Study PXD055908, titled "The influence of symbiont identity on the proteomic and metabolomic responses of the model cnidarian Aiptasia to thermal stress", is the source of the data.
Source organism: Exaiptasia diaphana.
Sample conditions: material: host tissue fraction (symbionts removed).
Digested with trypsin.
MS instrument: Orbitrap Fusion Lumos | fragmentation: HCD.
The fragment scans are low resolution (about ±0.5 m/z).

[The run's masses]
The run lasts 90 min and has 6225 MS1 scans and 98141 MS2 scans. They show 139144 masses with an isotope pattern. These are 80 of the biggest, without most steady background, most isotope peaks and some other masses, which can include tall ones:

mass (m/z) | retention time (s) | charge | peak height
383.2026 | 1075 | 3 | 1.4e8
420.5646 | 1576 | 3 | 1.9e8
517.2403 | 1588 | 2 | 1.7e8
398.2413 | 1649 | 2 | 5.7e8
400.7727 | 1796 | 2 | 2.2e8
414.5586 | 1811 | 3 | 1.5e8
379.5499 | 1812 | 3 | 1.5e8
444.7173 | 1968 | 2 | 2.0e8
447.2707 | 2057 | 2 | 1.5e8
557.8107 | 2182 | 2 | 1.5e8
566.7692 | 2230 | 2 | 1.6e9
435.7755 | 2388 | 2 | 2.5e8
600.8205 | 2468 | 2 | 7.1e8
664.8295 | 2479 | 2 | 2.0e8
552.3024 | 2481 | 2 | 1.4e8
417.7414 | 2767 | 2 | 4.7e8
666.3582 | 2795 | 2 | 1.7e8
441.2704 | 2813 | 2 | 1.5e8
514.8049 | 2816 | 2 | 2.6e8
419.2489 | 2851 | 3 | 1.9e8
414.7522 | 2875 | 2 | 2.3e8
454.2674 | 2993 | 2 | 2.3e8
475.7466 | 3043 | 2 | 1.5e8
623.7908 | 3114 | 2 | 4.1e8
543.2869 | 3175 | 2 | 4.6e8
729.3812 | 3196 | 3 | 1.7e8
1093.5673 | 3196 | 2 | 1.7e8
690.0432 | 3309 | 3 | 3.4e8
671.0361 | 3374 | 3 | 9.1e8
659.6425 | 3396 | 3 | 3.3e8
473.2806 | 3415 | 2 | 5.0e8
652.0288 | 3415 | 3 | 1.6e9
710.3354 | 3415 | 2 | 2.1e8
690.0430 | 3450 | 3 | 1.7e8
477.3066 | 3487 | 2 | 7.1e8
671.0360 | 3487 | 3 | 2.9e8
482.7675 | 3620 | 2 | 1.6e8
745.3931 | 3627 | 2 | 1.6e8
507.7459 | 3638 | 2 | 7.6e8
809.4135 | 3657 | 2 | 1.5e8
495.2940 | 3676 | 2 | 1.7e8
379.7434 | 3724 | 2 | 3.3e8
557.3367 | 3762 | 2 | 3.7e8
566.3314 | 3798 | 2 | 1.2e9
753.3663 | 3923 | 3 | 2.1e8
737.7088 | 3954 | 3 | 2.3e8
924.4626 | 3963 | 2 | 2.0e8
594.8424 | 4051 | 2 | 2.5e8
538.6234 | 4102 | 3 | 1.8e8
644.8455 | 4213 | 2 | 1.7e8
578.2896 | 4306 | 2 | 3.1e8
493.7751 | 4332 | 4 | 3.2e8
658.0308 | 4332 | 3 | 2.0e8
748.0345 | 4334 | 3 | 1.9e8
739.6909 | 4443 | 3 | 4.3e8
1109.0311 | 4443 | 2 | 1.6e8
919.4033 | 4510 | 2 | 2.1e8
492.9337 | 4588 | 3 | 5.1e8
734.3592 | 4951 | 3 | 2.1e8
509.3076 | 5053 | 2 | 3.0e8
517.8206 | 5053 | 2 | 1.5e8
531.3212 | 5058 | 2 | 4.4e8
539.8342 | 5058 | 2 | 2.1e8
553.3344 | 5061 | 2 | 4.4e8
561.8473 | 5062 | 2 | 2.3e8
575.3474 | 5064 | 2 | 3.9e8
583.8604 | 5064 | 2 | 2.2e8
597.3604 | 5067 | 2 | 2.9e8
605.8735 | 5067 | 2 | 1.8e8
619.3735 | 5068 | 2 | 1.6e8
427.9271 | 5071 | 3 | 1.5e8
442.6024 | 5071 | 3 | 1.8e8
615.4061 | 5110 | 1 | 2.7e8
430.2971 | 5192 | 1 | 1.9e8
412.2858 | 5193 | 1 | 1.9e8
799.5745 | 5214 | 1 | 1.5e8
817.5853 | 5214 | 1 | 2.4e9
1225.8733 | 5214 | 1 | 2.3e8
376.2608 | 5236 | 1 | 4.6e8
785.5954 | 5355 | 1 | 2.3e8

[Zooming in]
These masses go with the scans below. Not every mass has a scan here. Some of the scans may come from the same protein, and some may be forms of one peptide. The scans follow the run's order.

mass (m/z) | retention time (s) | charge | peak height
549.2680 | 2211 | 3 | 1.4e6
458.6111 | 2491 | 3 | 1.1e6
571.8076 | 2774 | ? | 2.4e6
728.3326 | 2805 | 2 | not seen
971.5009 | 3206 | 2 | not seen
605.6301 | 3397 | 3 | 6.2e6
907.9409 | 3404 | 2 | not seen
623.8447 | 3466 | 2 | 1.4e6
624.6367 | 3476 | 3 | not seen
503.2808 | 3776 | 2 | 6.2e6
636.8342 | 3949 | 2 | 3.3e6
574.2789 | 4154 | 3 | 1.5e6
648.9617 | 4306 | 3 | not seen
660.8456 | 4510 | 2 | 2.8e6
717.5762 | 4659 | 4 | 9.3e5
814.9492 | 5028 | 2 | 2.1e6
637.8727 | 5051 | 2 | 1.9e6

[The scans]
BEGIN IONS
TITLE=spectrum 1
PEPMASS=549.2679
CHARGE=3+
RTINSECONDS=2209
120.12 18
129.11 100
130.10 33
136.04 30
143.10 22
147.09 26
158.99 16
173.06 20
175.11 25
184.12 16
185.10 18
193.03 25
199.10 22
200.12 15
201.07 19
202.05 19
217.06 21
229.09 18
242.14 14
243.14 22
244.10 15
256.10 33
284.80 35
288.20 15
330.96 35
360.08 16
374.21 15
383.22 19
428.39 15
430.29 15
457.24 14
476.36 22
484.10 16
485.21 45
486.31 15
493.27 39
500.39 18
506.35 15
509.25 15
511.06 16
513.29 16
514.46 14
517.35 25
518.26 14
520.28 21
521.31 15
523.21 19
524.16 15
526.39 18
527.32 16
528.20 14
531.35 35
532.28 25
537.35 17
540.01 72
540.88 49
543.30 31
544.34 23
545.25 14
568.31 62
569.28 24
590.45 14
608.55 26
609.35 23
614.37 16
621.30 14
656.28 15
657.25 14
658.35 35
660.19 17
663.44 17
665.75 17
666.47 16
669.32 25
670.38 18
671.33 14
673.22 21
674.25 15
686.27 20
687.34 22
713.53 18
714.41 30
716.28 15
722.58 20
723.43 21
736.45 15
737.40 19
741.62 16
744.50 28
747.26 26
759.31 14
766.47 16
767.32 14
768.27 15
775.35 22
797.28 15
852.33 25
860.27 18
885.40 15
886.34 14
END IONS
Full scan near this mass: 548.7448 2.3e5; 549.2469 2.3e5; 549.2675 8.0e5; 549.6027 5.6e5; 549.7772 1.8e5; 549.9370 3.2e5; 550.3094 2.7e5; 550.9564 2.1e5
Marked peaks: 147.09 is y1+; 523.21 is y4+; 660.19 is y5+; 747.26 is y6+; 860.27 is y7+; 658.35 is y11++; 330.96 is b3+; 430.29 is b4+; 673.22 is b6+; 129.11 is y1-H2O+; 543.30 is p-H2O+++
Call: SNEVKDILSHESC(+57.02)K (confidence 0.99)

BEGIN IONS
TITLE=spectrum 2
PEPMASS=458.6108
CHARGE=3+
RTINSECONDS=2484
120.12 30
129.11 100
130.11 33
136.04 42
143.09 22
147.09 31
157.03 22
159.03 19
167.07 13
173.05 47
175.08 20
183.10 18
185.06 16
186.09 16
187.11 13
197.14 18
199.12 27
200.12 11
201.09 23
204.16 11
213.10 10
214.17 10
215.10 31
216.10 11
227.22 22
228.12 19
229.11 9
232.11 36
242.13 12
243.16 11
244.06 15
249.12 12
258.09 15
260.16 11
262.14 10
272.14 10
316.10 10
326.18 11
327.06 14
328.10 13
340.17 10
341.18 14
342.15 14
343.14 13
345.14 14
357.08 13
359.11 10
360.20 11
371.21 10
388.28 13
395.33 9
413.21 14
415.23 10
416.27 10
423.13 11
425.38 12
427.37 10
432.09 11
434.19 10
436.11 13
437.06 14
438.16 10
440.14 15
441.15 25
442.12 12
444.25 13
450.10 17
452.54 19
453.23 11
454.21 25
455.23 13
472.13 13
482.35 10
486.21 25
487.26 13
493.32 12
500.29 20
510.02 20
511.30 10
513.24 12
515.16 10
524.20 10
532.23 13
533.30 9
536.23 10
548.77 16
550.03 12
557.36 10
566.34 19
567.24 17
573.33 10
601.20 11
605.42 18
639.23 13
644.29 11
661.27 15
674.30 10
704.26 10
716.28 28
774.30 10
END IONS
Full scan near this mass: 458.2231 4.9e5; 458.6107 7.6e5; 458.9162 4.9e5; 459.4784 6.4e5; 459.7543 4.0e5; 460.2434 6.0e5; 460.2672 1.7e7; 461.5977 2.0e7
Marked peaks: 147.09 is y1+; 260.16 is y2+; 454.21 is y4+; 566.34 is y9++; 129.11 is y1-H2O+; 215.10 is a2+
Call: EIIH(+57.02)ELKPPIK (confidence 0.65); else EIIHE(+57.02)LKPPIK (confidence 0.15); else (+57.02)-EIIHELKPPIK (confidence 0.05)
Localization is not certain.

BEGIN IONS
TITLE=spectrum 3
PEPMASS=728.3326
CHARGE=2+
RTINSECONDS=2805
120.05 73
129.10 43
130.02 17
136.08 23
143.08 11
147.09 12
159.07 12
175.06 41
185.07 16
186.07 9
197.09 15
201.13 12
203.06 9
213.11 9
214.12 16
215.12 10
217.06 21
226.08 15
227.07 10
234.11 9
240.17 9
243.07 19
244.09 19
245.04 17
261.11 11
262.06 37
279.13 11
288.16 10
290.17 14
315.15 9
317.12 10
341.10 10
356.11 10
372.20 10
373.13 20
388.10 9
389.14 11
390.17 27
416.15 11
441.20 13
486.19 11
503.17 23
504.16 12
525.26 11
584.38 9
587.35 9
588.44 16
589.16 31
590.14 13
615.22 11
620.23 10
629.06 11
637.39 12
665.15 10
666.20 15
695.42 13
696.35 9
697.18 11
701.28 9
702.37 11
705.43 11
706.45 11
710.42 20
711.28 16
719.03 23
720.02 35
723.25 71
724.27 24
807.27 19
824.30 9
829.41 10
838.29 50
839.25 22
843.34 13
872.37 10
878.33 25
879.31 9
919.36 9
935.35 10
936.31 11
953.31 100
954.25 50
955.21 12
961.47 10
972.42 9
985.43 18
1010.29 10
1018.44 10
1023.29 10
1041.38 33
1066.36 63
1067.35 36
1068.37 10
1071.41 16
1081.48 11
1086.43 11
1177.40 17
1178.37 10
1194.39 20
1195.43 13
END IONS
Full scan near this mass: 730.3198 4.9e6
Marked peaks: 175.06 is y1+; 290.17 is y2+; 389.14 is y3+; 666.20 is y5+; 723.25 is y6+; 838.29 is y7+; 953.31 is y8+; 1066.36 is y9+; 1194.39 is y10+; 262.06 is b2+; 390.17 is b3+; 1177.40 is y10-NH3+; 373.13 is b3-NH3+; 234.11 is a2+; 486.19 is b4-NH3+ or y4-NH3+; 503.17 is y4+ or b4+; 935.35 is b8-H2O+ or y8-H2O+; 936.31 is b8-NH3+ or y8-NH3+; 136.08 is imm. Y; 724.27 is y6+ isotope; 839.25 is y7+ isotope; 954.25 is y8+ isotope; 1178.37 is y10-NH3+ isotope; 1195.43 is y10+ isotope
Call: FNQLDDGYNVDR (confidence 0.99)

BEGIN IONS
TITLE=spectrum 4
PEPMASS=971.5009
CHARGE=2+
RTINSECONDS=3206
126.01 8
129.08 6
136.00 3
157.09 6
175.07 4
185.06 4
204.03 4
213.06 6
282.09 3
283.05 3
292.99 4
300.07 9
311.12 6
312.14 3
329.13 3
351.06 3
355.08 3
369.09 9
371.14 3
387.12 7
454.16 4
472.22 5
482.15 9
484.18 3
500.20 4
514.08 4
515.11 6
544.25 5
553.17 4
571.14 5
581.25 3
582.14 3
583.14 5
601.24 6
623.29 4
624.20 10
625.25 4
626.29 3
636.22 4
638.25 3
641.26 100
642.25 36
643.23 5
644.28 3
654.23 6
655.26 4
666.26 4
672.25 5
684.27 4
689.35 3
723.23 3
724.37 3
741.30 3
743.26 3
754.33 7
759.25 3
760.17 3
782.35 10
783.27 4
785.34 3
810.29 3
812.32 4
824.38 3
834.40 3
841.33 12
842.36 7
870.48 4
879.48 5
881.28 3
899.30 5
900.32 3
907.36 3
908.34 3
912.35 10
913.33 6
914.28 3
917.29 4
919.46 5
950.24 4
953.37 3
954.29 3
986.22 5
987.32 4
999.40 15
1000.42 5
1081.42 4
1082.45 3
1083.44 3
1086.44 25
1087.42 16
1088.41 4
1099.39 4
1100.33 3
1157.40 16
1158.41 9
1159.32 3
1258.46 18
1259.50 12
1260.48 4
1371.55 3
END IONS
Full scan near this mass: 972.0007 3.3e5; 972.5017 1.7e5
Marked peaks: 175.07 is y1+; 544.25 is y5+; 641.26 is y6+; 754.33 is y7+; 841.33 is y8+; 912.35 is y9+; 999.40 is y10+; 1086.44 is y11+; 1157.40 is y12+; 1258.46 is y13+; 1371.55 is y14+; 185.06 is b2+; 282.09 is b3+; 484.18 is b5+; 571.14 is b6+; 684.27 is b7+; 785.34 is b8+; 623.29 is y6-H2O+; 624.20 is y6-NH3+; 824.38 is y8-NH3+; 553.17 is b6-H2O+; 666.26 is b7-H2O+; 1083.44 is b12-H2O+; 369.09 is a4+; 625.25 is y6-NH3+ isotope; 642.25 is y6+ isotope; 842.36 is y8+ isotope; 913.33 is y9+ isotope; 1000.42 is y10+ isotope; 1087.42 is y11+ isotope; 1158.41 is y12+ isotope; 1259.50 is y13+ isotope
Call: AIPDSSITASSASIPPSNAR (confidence 0.98)

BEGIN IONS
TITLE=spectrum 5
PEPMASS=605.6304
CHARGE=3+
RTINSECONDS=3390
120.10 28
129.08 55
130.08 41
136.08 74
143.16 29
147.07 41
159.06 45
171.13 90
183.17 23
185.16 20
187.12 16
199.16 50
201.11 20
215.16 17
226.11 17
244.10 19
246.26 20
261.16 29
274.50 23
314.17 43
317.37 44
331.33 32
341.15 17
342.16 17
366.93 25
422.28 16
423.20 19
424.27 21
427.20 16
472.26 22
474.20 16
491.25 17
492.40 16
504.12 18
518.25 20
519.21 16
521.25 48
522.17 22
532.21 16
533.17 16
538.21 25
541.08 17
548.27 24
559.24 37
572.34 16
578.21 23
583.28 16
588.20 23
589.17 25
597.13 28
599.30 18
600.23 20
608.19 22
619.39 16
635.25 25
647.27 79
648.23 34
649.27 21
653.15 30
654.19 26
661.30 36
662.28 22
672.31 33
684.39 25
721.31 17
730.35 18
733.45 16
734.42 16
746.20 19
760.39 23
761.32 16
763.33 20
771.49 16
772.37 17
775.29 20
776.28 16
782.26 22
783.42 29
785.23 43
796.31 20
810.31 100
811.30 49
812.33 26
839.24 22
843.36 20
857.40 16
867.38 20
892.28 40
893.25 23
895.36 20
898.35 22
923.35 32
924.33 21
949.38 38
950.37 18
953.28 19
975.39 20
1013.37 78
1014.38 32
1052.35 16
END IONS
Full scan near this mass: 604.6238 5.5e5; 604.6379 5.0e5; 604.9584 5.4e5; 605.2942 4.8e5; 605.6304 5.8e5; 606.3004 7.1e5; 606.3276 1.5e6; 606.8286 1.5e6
Marked peaks: 147.07 is y1+; 424.27 is y3+; 521.25 is y4+; 635.25 is y5+; 763.33 is y6+; 892.28 is y7+; 518.25 is b4+; 647.27 is b5+; 810.31 is b6+; 923.35 is b7+; 244.10 is y2-NH3+; 129.08 is a1+ or y1-H2O+; 261.16 is y2+ or y4++; 120.10 is imm. F; 136.08 is imm. Y; 522.17 is y4+ isotope; 648.23 is b5+ isotope; 811.30 is b6+ isotope; 893.25 is y7+ isotope; 924.33 is b7+ isotope
Call: RVDFEYIEQNPYNK (confidence 0.99)

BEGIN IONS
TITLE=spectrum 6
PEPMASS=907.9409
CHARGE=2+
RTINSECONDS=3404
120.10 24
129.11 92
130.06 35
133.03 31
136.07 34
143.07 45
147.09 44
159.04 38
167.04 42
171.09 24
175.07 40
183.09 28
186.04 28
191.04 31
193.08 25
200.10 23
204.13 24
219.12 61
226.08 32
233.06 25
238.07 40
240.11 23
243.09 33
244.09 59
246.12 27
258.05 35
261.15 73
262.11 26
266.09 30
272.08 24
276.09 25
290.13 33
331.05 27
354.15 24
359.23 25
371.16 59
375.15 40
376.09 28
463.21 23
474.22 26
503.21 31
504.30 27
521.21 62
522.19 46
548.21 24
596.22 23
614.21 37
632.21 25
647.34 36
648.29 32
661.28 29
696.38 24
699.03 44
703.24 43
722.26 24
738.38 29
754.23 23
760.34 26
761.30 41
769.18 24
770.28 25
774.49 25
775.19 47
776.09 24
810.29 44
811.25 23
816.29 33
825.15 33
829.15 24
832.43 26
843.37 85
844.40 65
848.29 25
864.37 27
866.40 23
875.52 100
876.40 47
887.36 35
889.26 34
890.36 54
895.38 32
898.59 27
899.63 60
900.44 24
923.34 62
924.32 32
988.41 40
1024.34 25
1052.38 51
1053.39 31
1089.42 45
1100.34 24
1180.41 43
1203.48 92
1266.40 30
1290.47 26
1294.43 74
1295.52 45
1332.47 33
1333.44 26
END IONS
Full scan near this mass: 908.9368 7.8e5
The same neutral mass as scan 5, in a different charge state and at about the same time. The peaks in common include scan 5's b5+, b6+, b7+, y1+ and y4+.
Marked peaks: 147.09 is y1+; 261.15 is y2+; 521.21 is y4+; 371.16 is b3+; 647.34 is b5+; 810.29 is b6+; 923.34 is b7+; 1052.38 is b8+; 1180.41 is b9+; 1294.43 is b10+; 696.38 is b11++; 243.09 is y2-H2O+; 238.07 is b2-H2O+; 354.15 is b3-NH3+; 129.11 is a1+ or y1-H2O+; 503.21 is y4-H2O+ or y8++; 120.10 is imm. F; 136.07 is imm. Y; 811.25 is b6+ isotope; 924.32 is b7+ isotope; 1053.39 is b8+ isotope; 1295.52 is b10+ isotope
Call: RVDFEYIEQNPYNK (confidence 0.99)

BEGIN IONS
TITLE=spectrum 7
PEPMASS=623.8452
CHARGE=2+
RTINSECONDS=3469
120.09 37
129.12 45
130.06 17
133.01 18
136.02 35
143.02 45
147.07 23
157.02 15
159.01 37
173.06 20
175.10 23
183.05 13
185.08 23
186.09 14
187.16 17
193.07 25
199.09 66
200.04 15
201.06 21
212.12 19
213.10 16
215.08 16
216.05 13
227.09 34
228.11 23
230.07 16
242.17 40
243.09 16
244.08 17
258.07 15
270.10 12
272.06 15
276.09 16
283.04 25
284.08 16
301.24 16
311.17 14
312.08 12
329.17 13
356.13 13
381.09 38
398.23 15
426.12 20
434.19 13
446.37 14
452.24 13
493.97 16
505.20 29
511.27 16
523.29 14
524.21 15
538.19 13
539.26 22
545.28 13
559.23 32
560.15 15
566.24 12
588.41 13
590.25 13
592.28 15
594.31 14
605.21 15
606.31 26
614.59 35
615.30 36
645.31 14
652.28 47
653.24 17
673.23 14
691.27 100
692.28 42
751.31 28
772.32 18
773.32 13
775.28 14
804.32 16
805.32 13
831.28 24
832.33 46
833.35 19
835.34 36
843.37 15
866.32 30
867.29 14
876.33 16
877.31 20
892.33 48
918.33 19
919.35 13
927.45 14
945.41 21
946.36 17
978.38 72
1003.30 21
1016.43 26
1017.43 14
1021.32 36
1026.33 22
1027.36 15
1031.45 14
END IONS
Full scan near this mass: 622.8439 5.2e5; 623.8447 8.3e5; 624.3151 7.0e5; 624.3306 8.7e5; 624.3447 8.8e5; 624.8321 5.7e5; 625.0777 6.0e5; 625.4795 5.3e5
Marked peaks: 147.07 is y1+; 381.09 is y3+; 452.24 is y4+; 523.29 is y5+; 594.31 is y6+; 691.27 is y7+; 804.32 is y8+; 918.33 is y9+; 1031.45 is y10+; 329.17 is b3+; 866.32 is b9+; 129.12 is y1-H2O+; 276.09 is y2-H2O+; 505.20 is y5-H2O+; 311.17 is b3-H2O+; 426.12 is b4-NH3+; 538.19 is b5-H2O+; 539.26 is b5-NH3+; 301.24 is a3+; 614.59 is p-H2O++; 120.09 is imm. F; 692.28 is y7+ isotope; 867.29 is b9+ isotope; 919.35 is y9+ isotope
Call: QSLNIPAAASFK (confidence 0.99)

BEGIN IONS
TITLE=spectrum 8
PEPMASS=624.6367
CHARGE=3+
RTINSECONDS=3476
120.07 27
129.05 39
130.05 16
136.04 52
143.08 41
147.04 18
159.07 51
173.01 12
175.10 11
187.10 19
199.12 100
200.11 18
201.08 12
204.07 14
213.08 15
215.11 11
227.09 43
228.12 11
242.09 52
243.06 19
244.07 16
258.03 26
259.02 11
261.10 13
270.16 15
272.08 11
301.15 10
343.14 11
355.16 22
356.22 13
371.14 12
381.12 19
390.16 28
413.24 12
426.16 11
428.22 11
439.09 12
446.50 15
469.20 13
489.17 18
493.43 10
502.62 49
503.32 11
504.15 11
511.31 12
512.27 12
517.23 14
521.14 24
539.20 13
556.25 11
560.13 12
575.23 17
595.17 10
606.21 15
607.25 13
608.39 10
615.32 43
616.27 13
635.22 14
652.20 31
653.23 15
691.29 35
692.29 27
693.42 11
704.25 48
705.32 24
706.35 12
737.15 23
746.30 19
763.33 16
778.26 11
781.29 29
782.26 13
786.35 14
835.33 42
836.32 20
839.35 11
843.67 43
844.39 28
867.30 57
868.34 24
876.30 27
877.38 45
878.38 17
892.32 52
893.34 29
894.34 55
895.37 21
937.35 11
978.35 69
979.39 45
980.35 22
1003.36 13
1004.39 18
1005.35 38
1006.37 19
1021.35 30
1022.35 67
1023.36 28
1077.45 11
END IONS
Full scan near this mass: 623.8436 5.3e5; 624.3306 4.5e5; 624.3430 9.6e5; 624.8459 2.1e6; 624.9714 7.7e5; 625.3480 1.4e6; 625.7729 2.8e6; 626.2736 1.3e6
Against scan 5, the neutral mass is about 57.02 Da heavier. The peaks in common include that scan's y1+, y4+, y5+, y6+ and y7+. Moved by the same mass: scan 5's b4+ to 575.23, b5+ to 704.25, b6+ to 867.30.
Marked peaks: 147.04 is y1+; 261.10 is y2+; 521.14 is y4+; 635.22 is y5+; 763.33 is y6+; 892.32 is y7+; 1005.35 is y8+; 428.22 is b3+; 575.23 is b4+; 704.25 is b5+; 867.30 is b6+; 129.05 is y1-H2O+; 746.30 is y6-NH3+; 120.07 is imm. F; 136.04 is imm. Y; 705.32 is b5+ isotope; 868.34 is b6+ isotope; 893.34 is y7+ isotope; 1006.37 is y8+ isotope
Call: (+57.02)-RVDFEYIEQNPYNK (confidence 0.70)

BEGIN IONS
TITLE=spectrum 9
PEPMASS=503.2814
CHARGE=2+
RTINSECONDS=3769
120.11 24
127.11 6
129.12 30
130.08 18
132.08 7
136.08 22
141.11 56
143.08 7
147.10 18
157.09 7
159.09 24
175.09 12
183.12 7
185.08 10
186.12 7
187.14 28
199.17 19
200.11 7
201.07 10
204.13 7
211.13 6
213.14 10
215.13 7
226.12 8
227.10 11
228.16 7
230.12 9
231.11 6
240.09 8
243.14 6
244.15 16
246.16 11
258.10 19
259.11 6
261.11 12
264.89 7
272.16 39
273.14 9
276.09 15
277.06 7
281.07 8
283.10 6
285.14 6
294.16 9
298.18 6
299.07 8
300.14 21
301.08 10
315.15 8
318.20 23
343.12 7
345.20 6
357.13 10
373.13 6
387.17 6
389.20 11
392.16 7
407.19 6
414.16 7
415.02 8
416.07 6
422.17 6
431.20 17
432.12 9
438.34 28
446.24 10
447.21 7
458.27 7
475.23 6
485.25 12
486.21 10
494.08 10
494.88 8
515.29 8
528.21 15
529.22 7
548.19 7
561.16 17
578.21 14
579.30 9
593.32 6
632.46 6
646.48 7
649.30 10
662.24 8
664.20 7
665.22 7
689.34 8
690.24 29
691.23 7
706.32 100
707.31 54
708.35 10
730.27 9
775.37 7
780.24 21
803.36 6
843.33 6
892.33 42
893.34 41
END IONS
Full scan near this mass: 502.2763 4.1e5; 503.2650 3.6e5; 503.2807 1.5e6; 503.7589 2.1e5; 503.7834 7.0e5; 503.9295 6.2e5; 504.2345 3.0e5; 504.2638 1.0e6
Marked peaks: 147.10 is y1+; 261.11 is y2+; 318.20 is y3+; 431.20 is y4+; 578.21 is y5+; 649.30 is y6+; 706.32 is y7+; 892.33 is y8+; 300.14 is b2+; 357.13 is b3+; 129.12 is y1-H2O+; 243.14 is y2-H2O+; 414.16 is y4-NH3+; 689.34 is y7-NH3+; 272.16 is a2+; 120.11 is imm. F; 159.09 is imm. W; 707.31 is y7+ isotope
Call: IWGAFLGNK (confidence 0.99)

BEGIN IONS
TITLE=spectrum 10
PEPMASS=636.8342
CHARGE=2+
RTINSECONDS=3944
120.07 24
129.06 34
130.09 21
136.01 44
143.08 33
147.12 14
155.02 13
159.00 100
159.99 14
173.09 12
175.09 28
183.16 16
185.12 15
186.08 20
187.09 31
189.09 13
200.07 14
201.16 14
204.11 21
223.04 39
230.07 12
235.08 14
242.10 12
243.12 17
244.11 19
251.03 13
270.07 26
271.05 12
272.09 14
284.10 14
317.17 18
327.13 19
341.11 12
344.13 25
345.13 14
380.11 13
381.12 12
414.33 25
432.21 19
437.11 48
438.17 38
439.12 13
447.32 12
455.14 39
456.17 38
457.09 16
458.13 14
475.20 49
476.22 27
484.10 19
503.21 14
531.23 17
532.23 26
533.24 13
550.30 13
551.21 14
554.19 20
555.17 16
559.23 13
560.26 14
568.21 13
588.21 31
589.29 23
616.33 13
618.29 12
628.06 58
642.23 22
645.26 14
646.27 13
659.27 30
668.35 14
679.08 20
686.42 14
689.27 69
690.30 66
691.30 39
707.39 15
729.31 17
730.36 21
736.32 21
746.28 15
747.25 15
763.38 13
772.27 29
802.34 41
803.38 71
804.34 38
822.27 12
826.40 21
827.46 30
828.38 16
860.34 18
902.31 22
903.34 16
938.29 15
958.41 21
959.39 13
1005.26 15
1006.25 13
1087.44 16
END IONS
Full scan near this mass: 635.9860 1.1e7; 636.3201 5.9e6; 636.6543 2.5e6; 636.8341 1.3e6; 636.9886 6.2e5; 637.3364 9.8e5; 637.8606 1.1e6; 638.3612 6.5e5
Marked peaks: 147.12 is y1+; 204.11 is y2+; 317.17 is y3+; 432.21 is y4+; 531.23 is y5+; 659.27 is y6+; 772.27 is y7+; 958.41 is y8+; 1087.44 is y9+; 186.08 is b2+; 129.06 is y1-H2O+; 484.10 is b4-NH3+; 628.06 is p-H2O++; 159.00 is imm. W; 959.39 is y8+ isotope
Call: QGEWLQVDLGK (confidence 0.99)

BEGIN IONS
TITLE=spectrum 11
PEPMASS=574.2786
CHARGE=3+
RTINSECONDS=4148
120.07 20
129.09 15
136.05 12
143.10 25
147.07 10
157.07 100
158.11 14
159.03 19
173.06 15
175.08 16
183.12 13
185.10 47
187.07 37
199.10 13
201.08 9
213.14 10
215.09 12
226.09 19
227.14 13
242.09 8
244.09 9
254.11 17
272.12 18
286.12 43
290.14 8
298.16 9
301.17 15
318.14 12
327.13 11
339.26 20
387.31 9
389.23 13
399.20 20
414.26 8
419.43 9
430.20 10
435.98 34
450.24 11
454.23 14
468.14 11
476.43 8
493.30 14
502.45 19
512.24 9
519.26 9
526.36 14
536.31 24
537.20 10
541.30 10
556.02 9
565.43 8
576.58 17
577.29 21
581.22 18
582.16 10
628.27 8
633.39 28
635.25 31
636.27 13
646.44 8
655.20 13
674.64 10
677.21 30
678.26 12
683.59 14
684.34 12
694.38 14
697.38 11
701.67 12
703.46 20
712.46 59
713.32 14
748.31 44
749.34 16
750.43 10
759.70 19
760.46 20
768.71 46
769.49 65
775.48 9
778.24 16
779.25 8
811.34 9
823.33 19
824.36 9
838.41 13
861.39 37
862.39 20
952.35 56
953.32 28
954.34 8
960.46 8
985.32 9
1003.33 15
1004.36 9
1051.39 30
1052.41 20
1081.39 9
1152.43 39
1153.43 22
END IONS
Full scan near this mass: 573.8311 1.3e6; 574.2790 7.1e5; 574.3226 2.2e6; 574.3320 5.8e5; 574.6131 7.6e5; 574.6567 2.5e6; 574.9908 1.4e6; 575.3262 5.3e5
Marked peaks: 175.08 is y1+; 677.21 is y5+; 778.24 is y6+; 502.45 is y8++; 201.08 is b2+; 272.12 is b3+; 157.07 is y1-H2O+; 183.12 is b2-H2O+; 254.11 is b3-H2O+; 173.06 is a2+; 244.09 is a3+; 120.07 is imm. F; 678.26 is y5+ isotope; 779.25 is y6+ isotope
Call: EAAGFEIPQTPEFER (confidence 0.75)

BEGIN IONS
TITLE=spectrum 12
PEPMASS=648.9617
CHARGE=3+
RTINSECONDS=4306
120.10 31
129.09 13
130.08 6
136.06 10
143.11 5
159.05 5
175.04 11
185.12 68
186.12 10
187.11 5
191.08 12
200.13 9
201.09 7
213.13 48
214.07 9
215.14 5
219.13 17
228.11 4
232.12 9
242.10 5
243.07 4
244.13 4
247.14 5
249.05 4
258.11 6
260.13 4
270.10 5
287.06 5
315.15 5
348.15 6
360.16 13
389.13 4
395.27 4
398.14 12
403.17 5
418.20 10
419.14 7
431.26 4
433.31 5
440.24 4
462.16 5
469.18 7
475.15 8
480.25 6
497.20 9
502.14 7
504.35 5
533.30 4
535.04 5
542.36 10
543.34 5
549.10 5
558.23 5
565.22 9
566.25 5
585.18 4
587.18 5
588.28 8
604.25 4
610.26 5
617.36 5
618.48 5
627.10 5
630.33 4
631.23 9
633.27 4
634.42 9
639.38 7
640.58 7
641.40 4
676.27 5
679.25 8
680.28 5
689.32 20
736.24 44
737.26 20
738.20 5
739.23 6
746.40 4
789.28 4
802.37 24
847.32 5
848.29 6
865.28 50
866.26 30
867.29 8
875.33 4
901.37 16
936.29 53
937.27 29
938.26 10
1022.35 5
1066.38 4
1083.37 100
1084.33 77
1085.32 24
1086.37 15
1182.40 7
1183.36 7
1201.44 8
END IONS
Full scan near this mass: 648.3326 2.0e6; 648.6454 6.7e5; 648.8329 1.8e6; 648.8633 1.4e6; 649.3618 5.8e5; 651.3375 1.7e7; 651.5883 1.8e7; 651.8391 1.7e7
Marked peaks: none
Call: no reliable match

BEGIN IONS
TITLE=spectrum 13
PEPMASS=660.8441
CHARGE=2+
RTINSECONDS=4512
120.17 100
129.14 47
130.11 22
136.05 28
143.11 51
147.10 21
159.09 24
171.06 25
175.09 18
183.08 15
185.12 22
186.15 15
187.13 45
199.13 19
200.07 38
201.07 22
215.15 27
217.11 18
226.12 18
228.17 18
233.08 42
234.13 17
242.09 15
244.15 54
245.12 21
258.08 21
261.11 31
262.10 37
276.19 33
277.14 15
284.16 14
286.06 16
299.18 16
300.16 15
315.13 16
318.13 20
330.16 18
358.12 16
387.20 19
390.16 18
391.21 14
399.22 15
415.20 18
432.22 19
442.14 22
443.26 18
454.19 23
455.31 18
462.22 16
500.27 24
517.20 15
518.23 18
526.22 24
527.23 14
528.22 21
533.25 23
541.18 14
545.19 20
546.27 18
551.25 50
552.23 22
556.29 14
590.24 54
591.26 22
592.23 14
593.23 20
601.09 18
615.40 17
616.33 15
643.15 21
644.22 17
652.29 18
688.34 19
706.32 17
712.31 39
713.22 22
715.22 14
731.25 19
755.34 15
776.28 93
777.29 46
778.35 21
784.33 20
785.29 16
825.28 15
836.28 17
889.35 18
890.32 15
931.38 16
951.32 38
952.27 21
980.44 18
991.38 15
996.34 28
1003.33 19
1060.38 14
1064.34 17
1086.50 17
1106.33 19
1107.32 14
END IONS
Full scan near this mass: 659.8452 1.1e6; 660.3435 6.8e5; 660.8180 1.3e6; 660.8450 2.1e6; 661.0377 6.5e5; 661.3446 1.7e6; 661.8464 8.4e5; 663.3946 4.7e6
Marked peaks: 147.10 is y1+; 244.15 is y2+; 315.13 is y3+; 462.22 is y4+; 533.25 is y5+; 590.24 is y6+; 776.28 is y7+; 889.35 is y8+; 171.06 is b2+; 318.13 is b3+; 432.22 is b4+; 545.19 is b5+; 731.25 is b6+; 129.14 is y1-H2O+; 226.12 is y2-H2O+; 415.20 is b4-NH3+; 528.22 is b5-NH3+; 143.11 is a2+; 120.17 is imm. F; 159.09 is imm. W; 591.26 is y6+ isotope; 777.29 is y7+ isotope
Call: GLFNIWGAM(+15.99)APK (confidence 0.99)

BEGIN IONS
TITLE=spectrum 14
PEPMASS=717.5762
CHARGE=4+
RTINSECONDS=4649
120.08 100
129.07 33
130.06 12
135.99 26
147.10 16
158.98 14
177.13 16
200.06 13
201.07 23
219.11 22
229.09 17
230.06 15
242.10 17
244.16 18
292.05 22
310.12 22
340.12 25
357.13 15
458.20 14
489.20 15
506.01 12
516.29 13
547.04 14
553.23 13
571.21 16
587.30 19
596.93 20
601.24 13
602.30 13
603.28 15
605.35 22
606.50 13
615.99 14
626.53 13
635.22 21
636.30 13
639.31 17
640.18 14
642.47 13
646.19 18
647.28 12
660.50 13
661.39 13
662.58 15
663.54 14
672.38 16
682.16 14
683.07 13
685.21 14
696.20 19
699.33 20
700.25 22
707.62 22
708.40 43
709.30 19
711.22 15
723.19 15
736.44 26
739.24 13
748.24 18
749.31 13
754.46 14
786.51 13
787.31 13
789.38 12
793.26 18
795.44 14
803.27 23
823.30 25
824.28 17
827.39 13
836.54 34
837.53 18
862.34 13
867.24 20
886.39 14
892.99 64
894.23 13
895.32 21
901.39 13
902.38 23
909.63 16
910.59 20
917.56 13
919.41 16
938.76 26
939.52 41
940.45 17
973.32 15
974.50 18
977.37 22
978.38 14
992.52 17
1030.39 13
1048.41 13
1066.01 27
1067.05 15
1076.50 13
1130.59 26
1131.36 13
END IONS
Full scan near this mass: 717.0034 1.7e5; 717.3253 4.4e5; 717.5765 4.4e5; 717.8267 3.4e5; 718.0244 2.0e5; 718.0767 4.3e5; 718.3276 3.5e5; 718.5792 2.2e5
Marked peaks: none
Call: none found

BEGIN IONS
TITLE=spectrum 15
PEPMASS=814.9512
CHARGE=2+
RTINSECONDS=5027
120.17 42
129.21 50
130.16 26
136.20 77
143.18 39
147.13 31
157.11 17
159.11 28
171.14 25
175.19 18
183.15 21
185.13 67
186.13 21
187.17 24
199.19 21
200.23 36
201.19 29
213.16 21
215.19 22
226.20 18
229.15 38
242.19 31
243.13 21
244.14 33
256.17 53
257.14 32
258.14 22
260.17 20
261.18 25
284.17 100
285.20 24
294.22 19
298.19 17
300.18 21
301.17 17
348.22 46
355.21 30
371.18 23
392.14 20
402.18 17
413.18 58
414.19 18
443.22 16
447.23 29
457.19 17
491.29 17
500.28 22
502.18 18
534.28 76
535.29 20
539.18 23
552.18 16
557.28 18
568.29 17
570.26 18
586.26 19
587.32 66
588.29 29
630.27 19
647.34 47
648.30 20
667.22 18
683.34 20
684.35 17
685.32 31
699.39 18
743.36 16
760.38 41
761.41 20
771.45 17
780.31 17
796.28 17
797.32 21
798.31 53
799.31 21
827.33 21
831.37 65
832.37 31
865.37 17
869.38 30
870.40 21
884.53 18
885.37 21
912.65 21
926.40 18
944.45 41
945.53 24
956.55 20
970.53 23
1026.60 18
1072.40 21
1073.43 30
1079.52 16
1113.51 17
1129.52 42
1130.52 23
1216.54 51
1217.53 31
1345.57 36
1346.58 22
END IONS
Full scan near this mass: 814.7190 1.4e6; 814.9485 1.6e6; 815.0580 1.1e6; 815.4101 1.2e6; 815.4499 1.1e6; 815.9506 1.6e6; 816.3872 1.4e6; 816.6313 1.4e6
Marked peaks: 147.13 is y1+; 261.18 is y2+; 348.22 is y3+; 447.23 is y4+; 534.28 is y5+; 647.34 is y6+; 760.38 is y7+; 831.37 is y8+; 944.45 is y9+; 1072.40 is y10+; 1129.52 is y11+; 1216.54 is y12+; 1345.57 is y13+; 185.13 is b2+; 284.17 is b3+; 413.18 is b4+; 500.28 is b5+; 557.28 is b6+; 685.32 is b7+; 798.31 is b8+; 869.38 is b9+; 630.27 is y6-NH3+; 743.36 is y7-NH3+; 539.18 is b6-H2O+; 667.22 is b7-H2O+; 780.31 is b8-H2O+; 157.11 is a2+; 256.17 is a3+; 414.19 is b4+ isotope; 535.29 is y5+ isotope; 648.30 is y6+ isotope; 761.41 is y7+ isotope; 799.31 is b8+ isotope; 832.37 is y8+ isotope; 870.40 is b9+ isotope; 945.53 is y9+ isotope; 1130.52 is y11+ isotope; 1217.53 is y12+ isotope; 1346.58 is y13+ isotope
Call: (+42.01)-AAVESGQLALLSVSNK (confidence 0.99)

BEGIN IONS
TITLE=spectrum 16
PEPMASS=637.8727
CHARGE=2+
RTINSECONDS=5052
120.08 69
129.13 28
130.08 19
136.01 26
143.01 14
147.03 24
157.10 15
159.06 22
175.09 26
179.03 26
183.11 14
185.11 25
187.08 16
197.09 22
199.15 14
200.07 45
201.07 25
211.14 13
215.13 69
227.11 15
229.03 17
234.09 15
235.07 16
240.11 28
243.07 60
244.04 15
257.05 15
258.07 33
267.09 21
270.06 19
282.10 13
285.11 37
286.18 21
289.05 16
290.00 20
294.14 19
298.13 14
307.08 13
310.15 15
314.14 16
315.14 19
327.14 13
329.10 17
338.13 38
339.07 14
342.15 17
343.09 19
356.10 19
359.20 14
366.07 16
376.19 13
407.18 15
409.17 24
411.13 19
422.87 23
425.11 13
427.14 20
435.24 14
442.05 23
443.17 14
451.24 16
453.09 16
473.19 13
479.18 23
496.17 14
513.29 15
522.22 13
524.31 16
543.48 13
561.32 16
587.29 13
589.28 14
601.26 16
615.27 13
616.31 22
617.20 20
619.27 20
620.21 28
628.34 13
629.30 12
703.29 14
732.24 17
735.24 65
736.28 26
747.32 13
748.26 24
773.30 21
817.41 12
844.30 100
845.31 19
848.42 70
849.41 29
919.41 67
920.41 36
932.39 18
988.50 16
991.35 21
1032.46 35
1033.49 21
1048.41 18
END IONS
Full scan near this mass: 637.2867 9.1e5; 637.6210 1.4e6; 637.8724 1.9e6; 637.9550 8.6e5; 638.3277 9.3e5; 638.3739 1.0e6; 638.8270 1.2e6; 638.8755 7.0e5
Marked peaks: 147.03 is y1+; 294.14 is y2+; 407.18 is y3+; 522.22 is y4+; 735.24 is y6+; 848.42 is y7+; 919.41 is y8+; 1032.46 is y9+; 243.07 is b2+; 356.10 is b3+; 427.14 is b4+; 619.27 is y5-NH3+; 338.13 is b3-H2O+; 409.17 is b4-H2O+; 215.13 is a2+; 120.08 is imm. F; 736.28 is y6+ isotope; 849.41 is y7+ isotope; 920.41 is y8+ isotope; 1033.49 is y9+ isotope
Call: ELLALVNDLFK (confidence 0.99)

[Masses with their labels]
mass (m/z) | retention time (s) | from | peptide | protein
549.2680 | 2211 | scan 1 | SNEVKDILSHESC(+57.02)K | F5/8 type C domain-containing protein (A0A913X3S5)
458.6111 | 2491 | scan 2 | EIIH(+57.02)ELKPPIK (site uncertain) | F5/8 type C domain-containing protein (A0A913X3S5)
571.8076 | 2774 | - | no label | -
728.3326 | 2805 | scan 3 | FNQLDDGYNVDR | Nudix hydrolase domain-containing protein (A0A913WSM5)
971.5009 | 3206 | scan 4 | AIPDSSITASSASIPPSNAR | F5/8 type C domain-containing protein (A0A913X3S5)
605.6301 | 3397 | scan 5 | RVDFEYIEQNPYNK | Glutathione S-transferase omega (A0A913Y1N5)
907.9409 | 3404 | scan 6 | RVDFEYIEQNPYNK | Glutathione S-transferase omega (A0A913Y1N5)
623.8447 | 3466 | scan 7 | QSLNIPAAASFK | Bifunctional purine biosynthesis protein ATIC (A0A913XYF0)
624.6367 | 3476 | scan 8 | (+57.02)-RVDFEYIEQNPYNK (uncertain) | Glutathione S-transferase omega (A0A913Y1N5), if the peptide is right
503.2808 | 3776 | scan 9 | IWGAFLGNK | Glutathione S-transferase omega (A0A913Y1N5)
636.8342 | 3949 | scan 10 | QGEWLQVDLGK | F5/8 type C domain-containing protein (A0A913X3S5)
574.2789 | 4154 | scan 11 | EAAGFEIPQTPEFER (uncertain) | Glutathione S-transferase omega (A0A913Y1N5), if the peptide is right
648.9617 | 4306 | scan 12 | no label | -
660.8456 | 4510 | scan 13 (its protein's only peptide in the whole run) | GLFNIWGAM(+15.99)APK | Ammonium transporter AmtB-like domain-containing protein (A0A913WSJ0) (rests on one peptide)
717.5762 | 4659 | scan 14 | no label | -
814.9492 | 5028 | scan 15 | (+42.01)-AAVESGQLALLSVSNK | Bifunctional purine biosynthesis protein ATIC (A0A913XYF0)
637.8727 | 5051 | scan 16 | ELLALVNDLFK | Nudix hydrolase domain-containing protein (A0A913WSM5)

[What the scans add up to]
- Scans 1, 2, 4 and 10: 4 peptides of F5/8 type C domain-containing protein (A0A913X3S5). These scans cover residues 23-36, 126-145, 160-170 and 220-230 of its 258 residues.
- Scans 3 and 16: 2 peptides of Nudix hydrolase domain-containing protein (A0A913WSM5). These scans cover residues 100-111 and 224-234 of its 315 residues.
- Scans 5, 6 and 9: 2 peptides of Glutathione S-transferase omega (A0A913Y1N5). These scans cover residues 28-41 and 97-105 of its 228 residues. Scans 8 and 11 may belong here too.
- Scans 7 and 15: 2 peptides of Bifunctional purine biosynthesis protein ATIC (A0A913XYF0). These scans cover residues 2-17 and 258-269 of its 595 residues.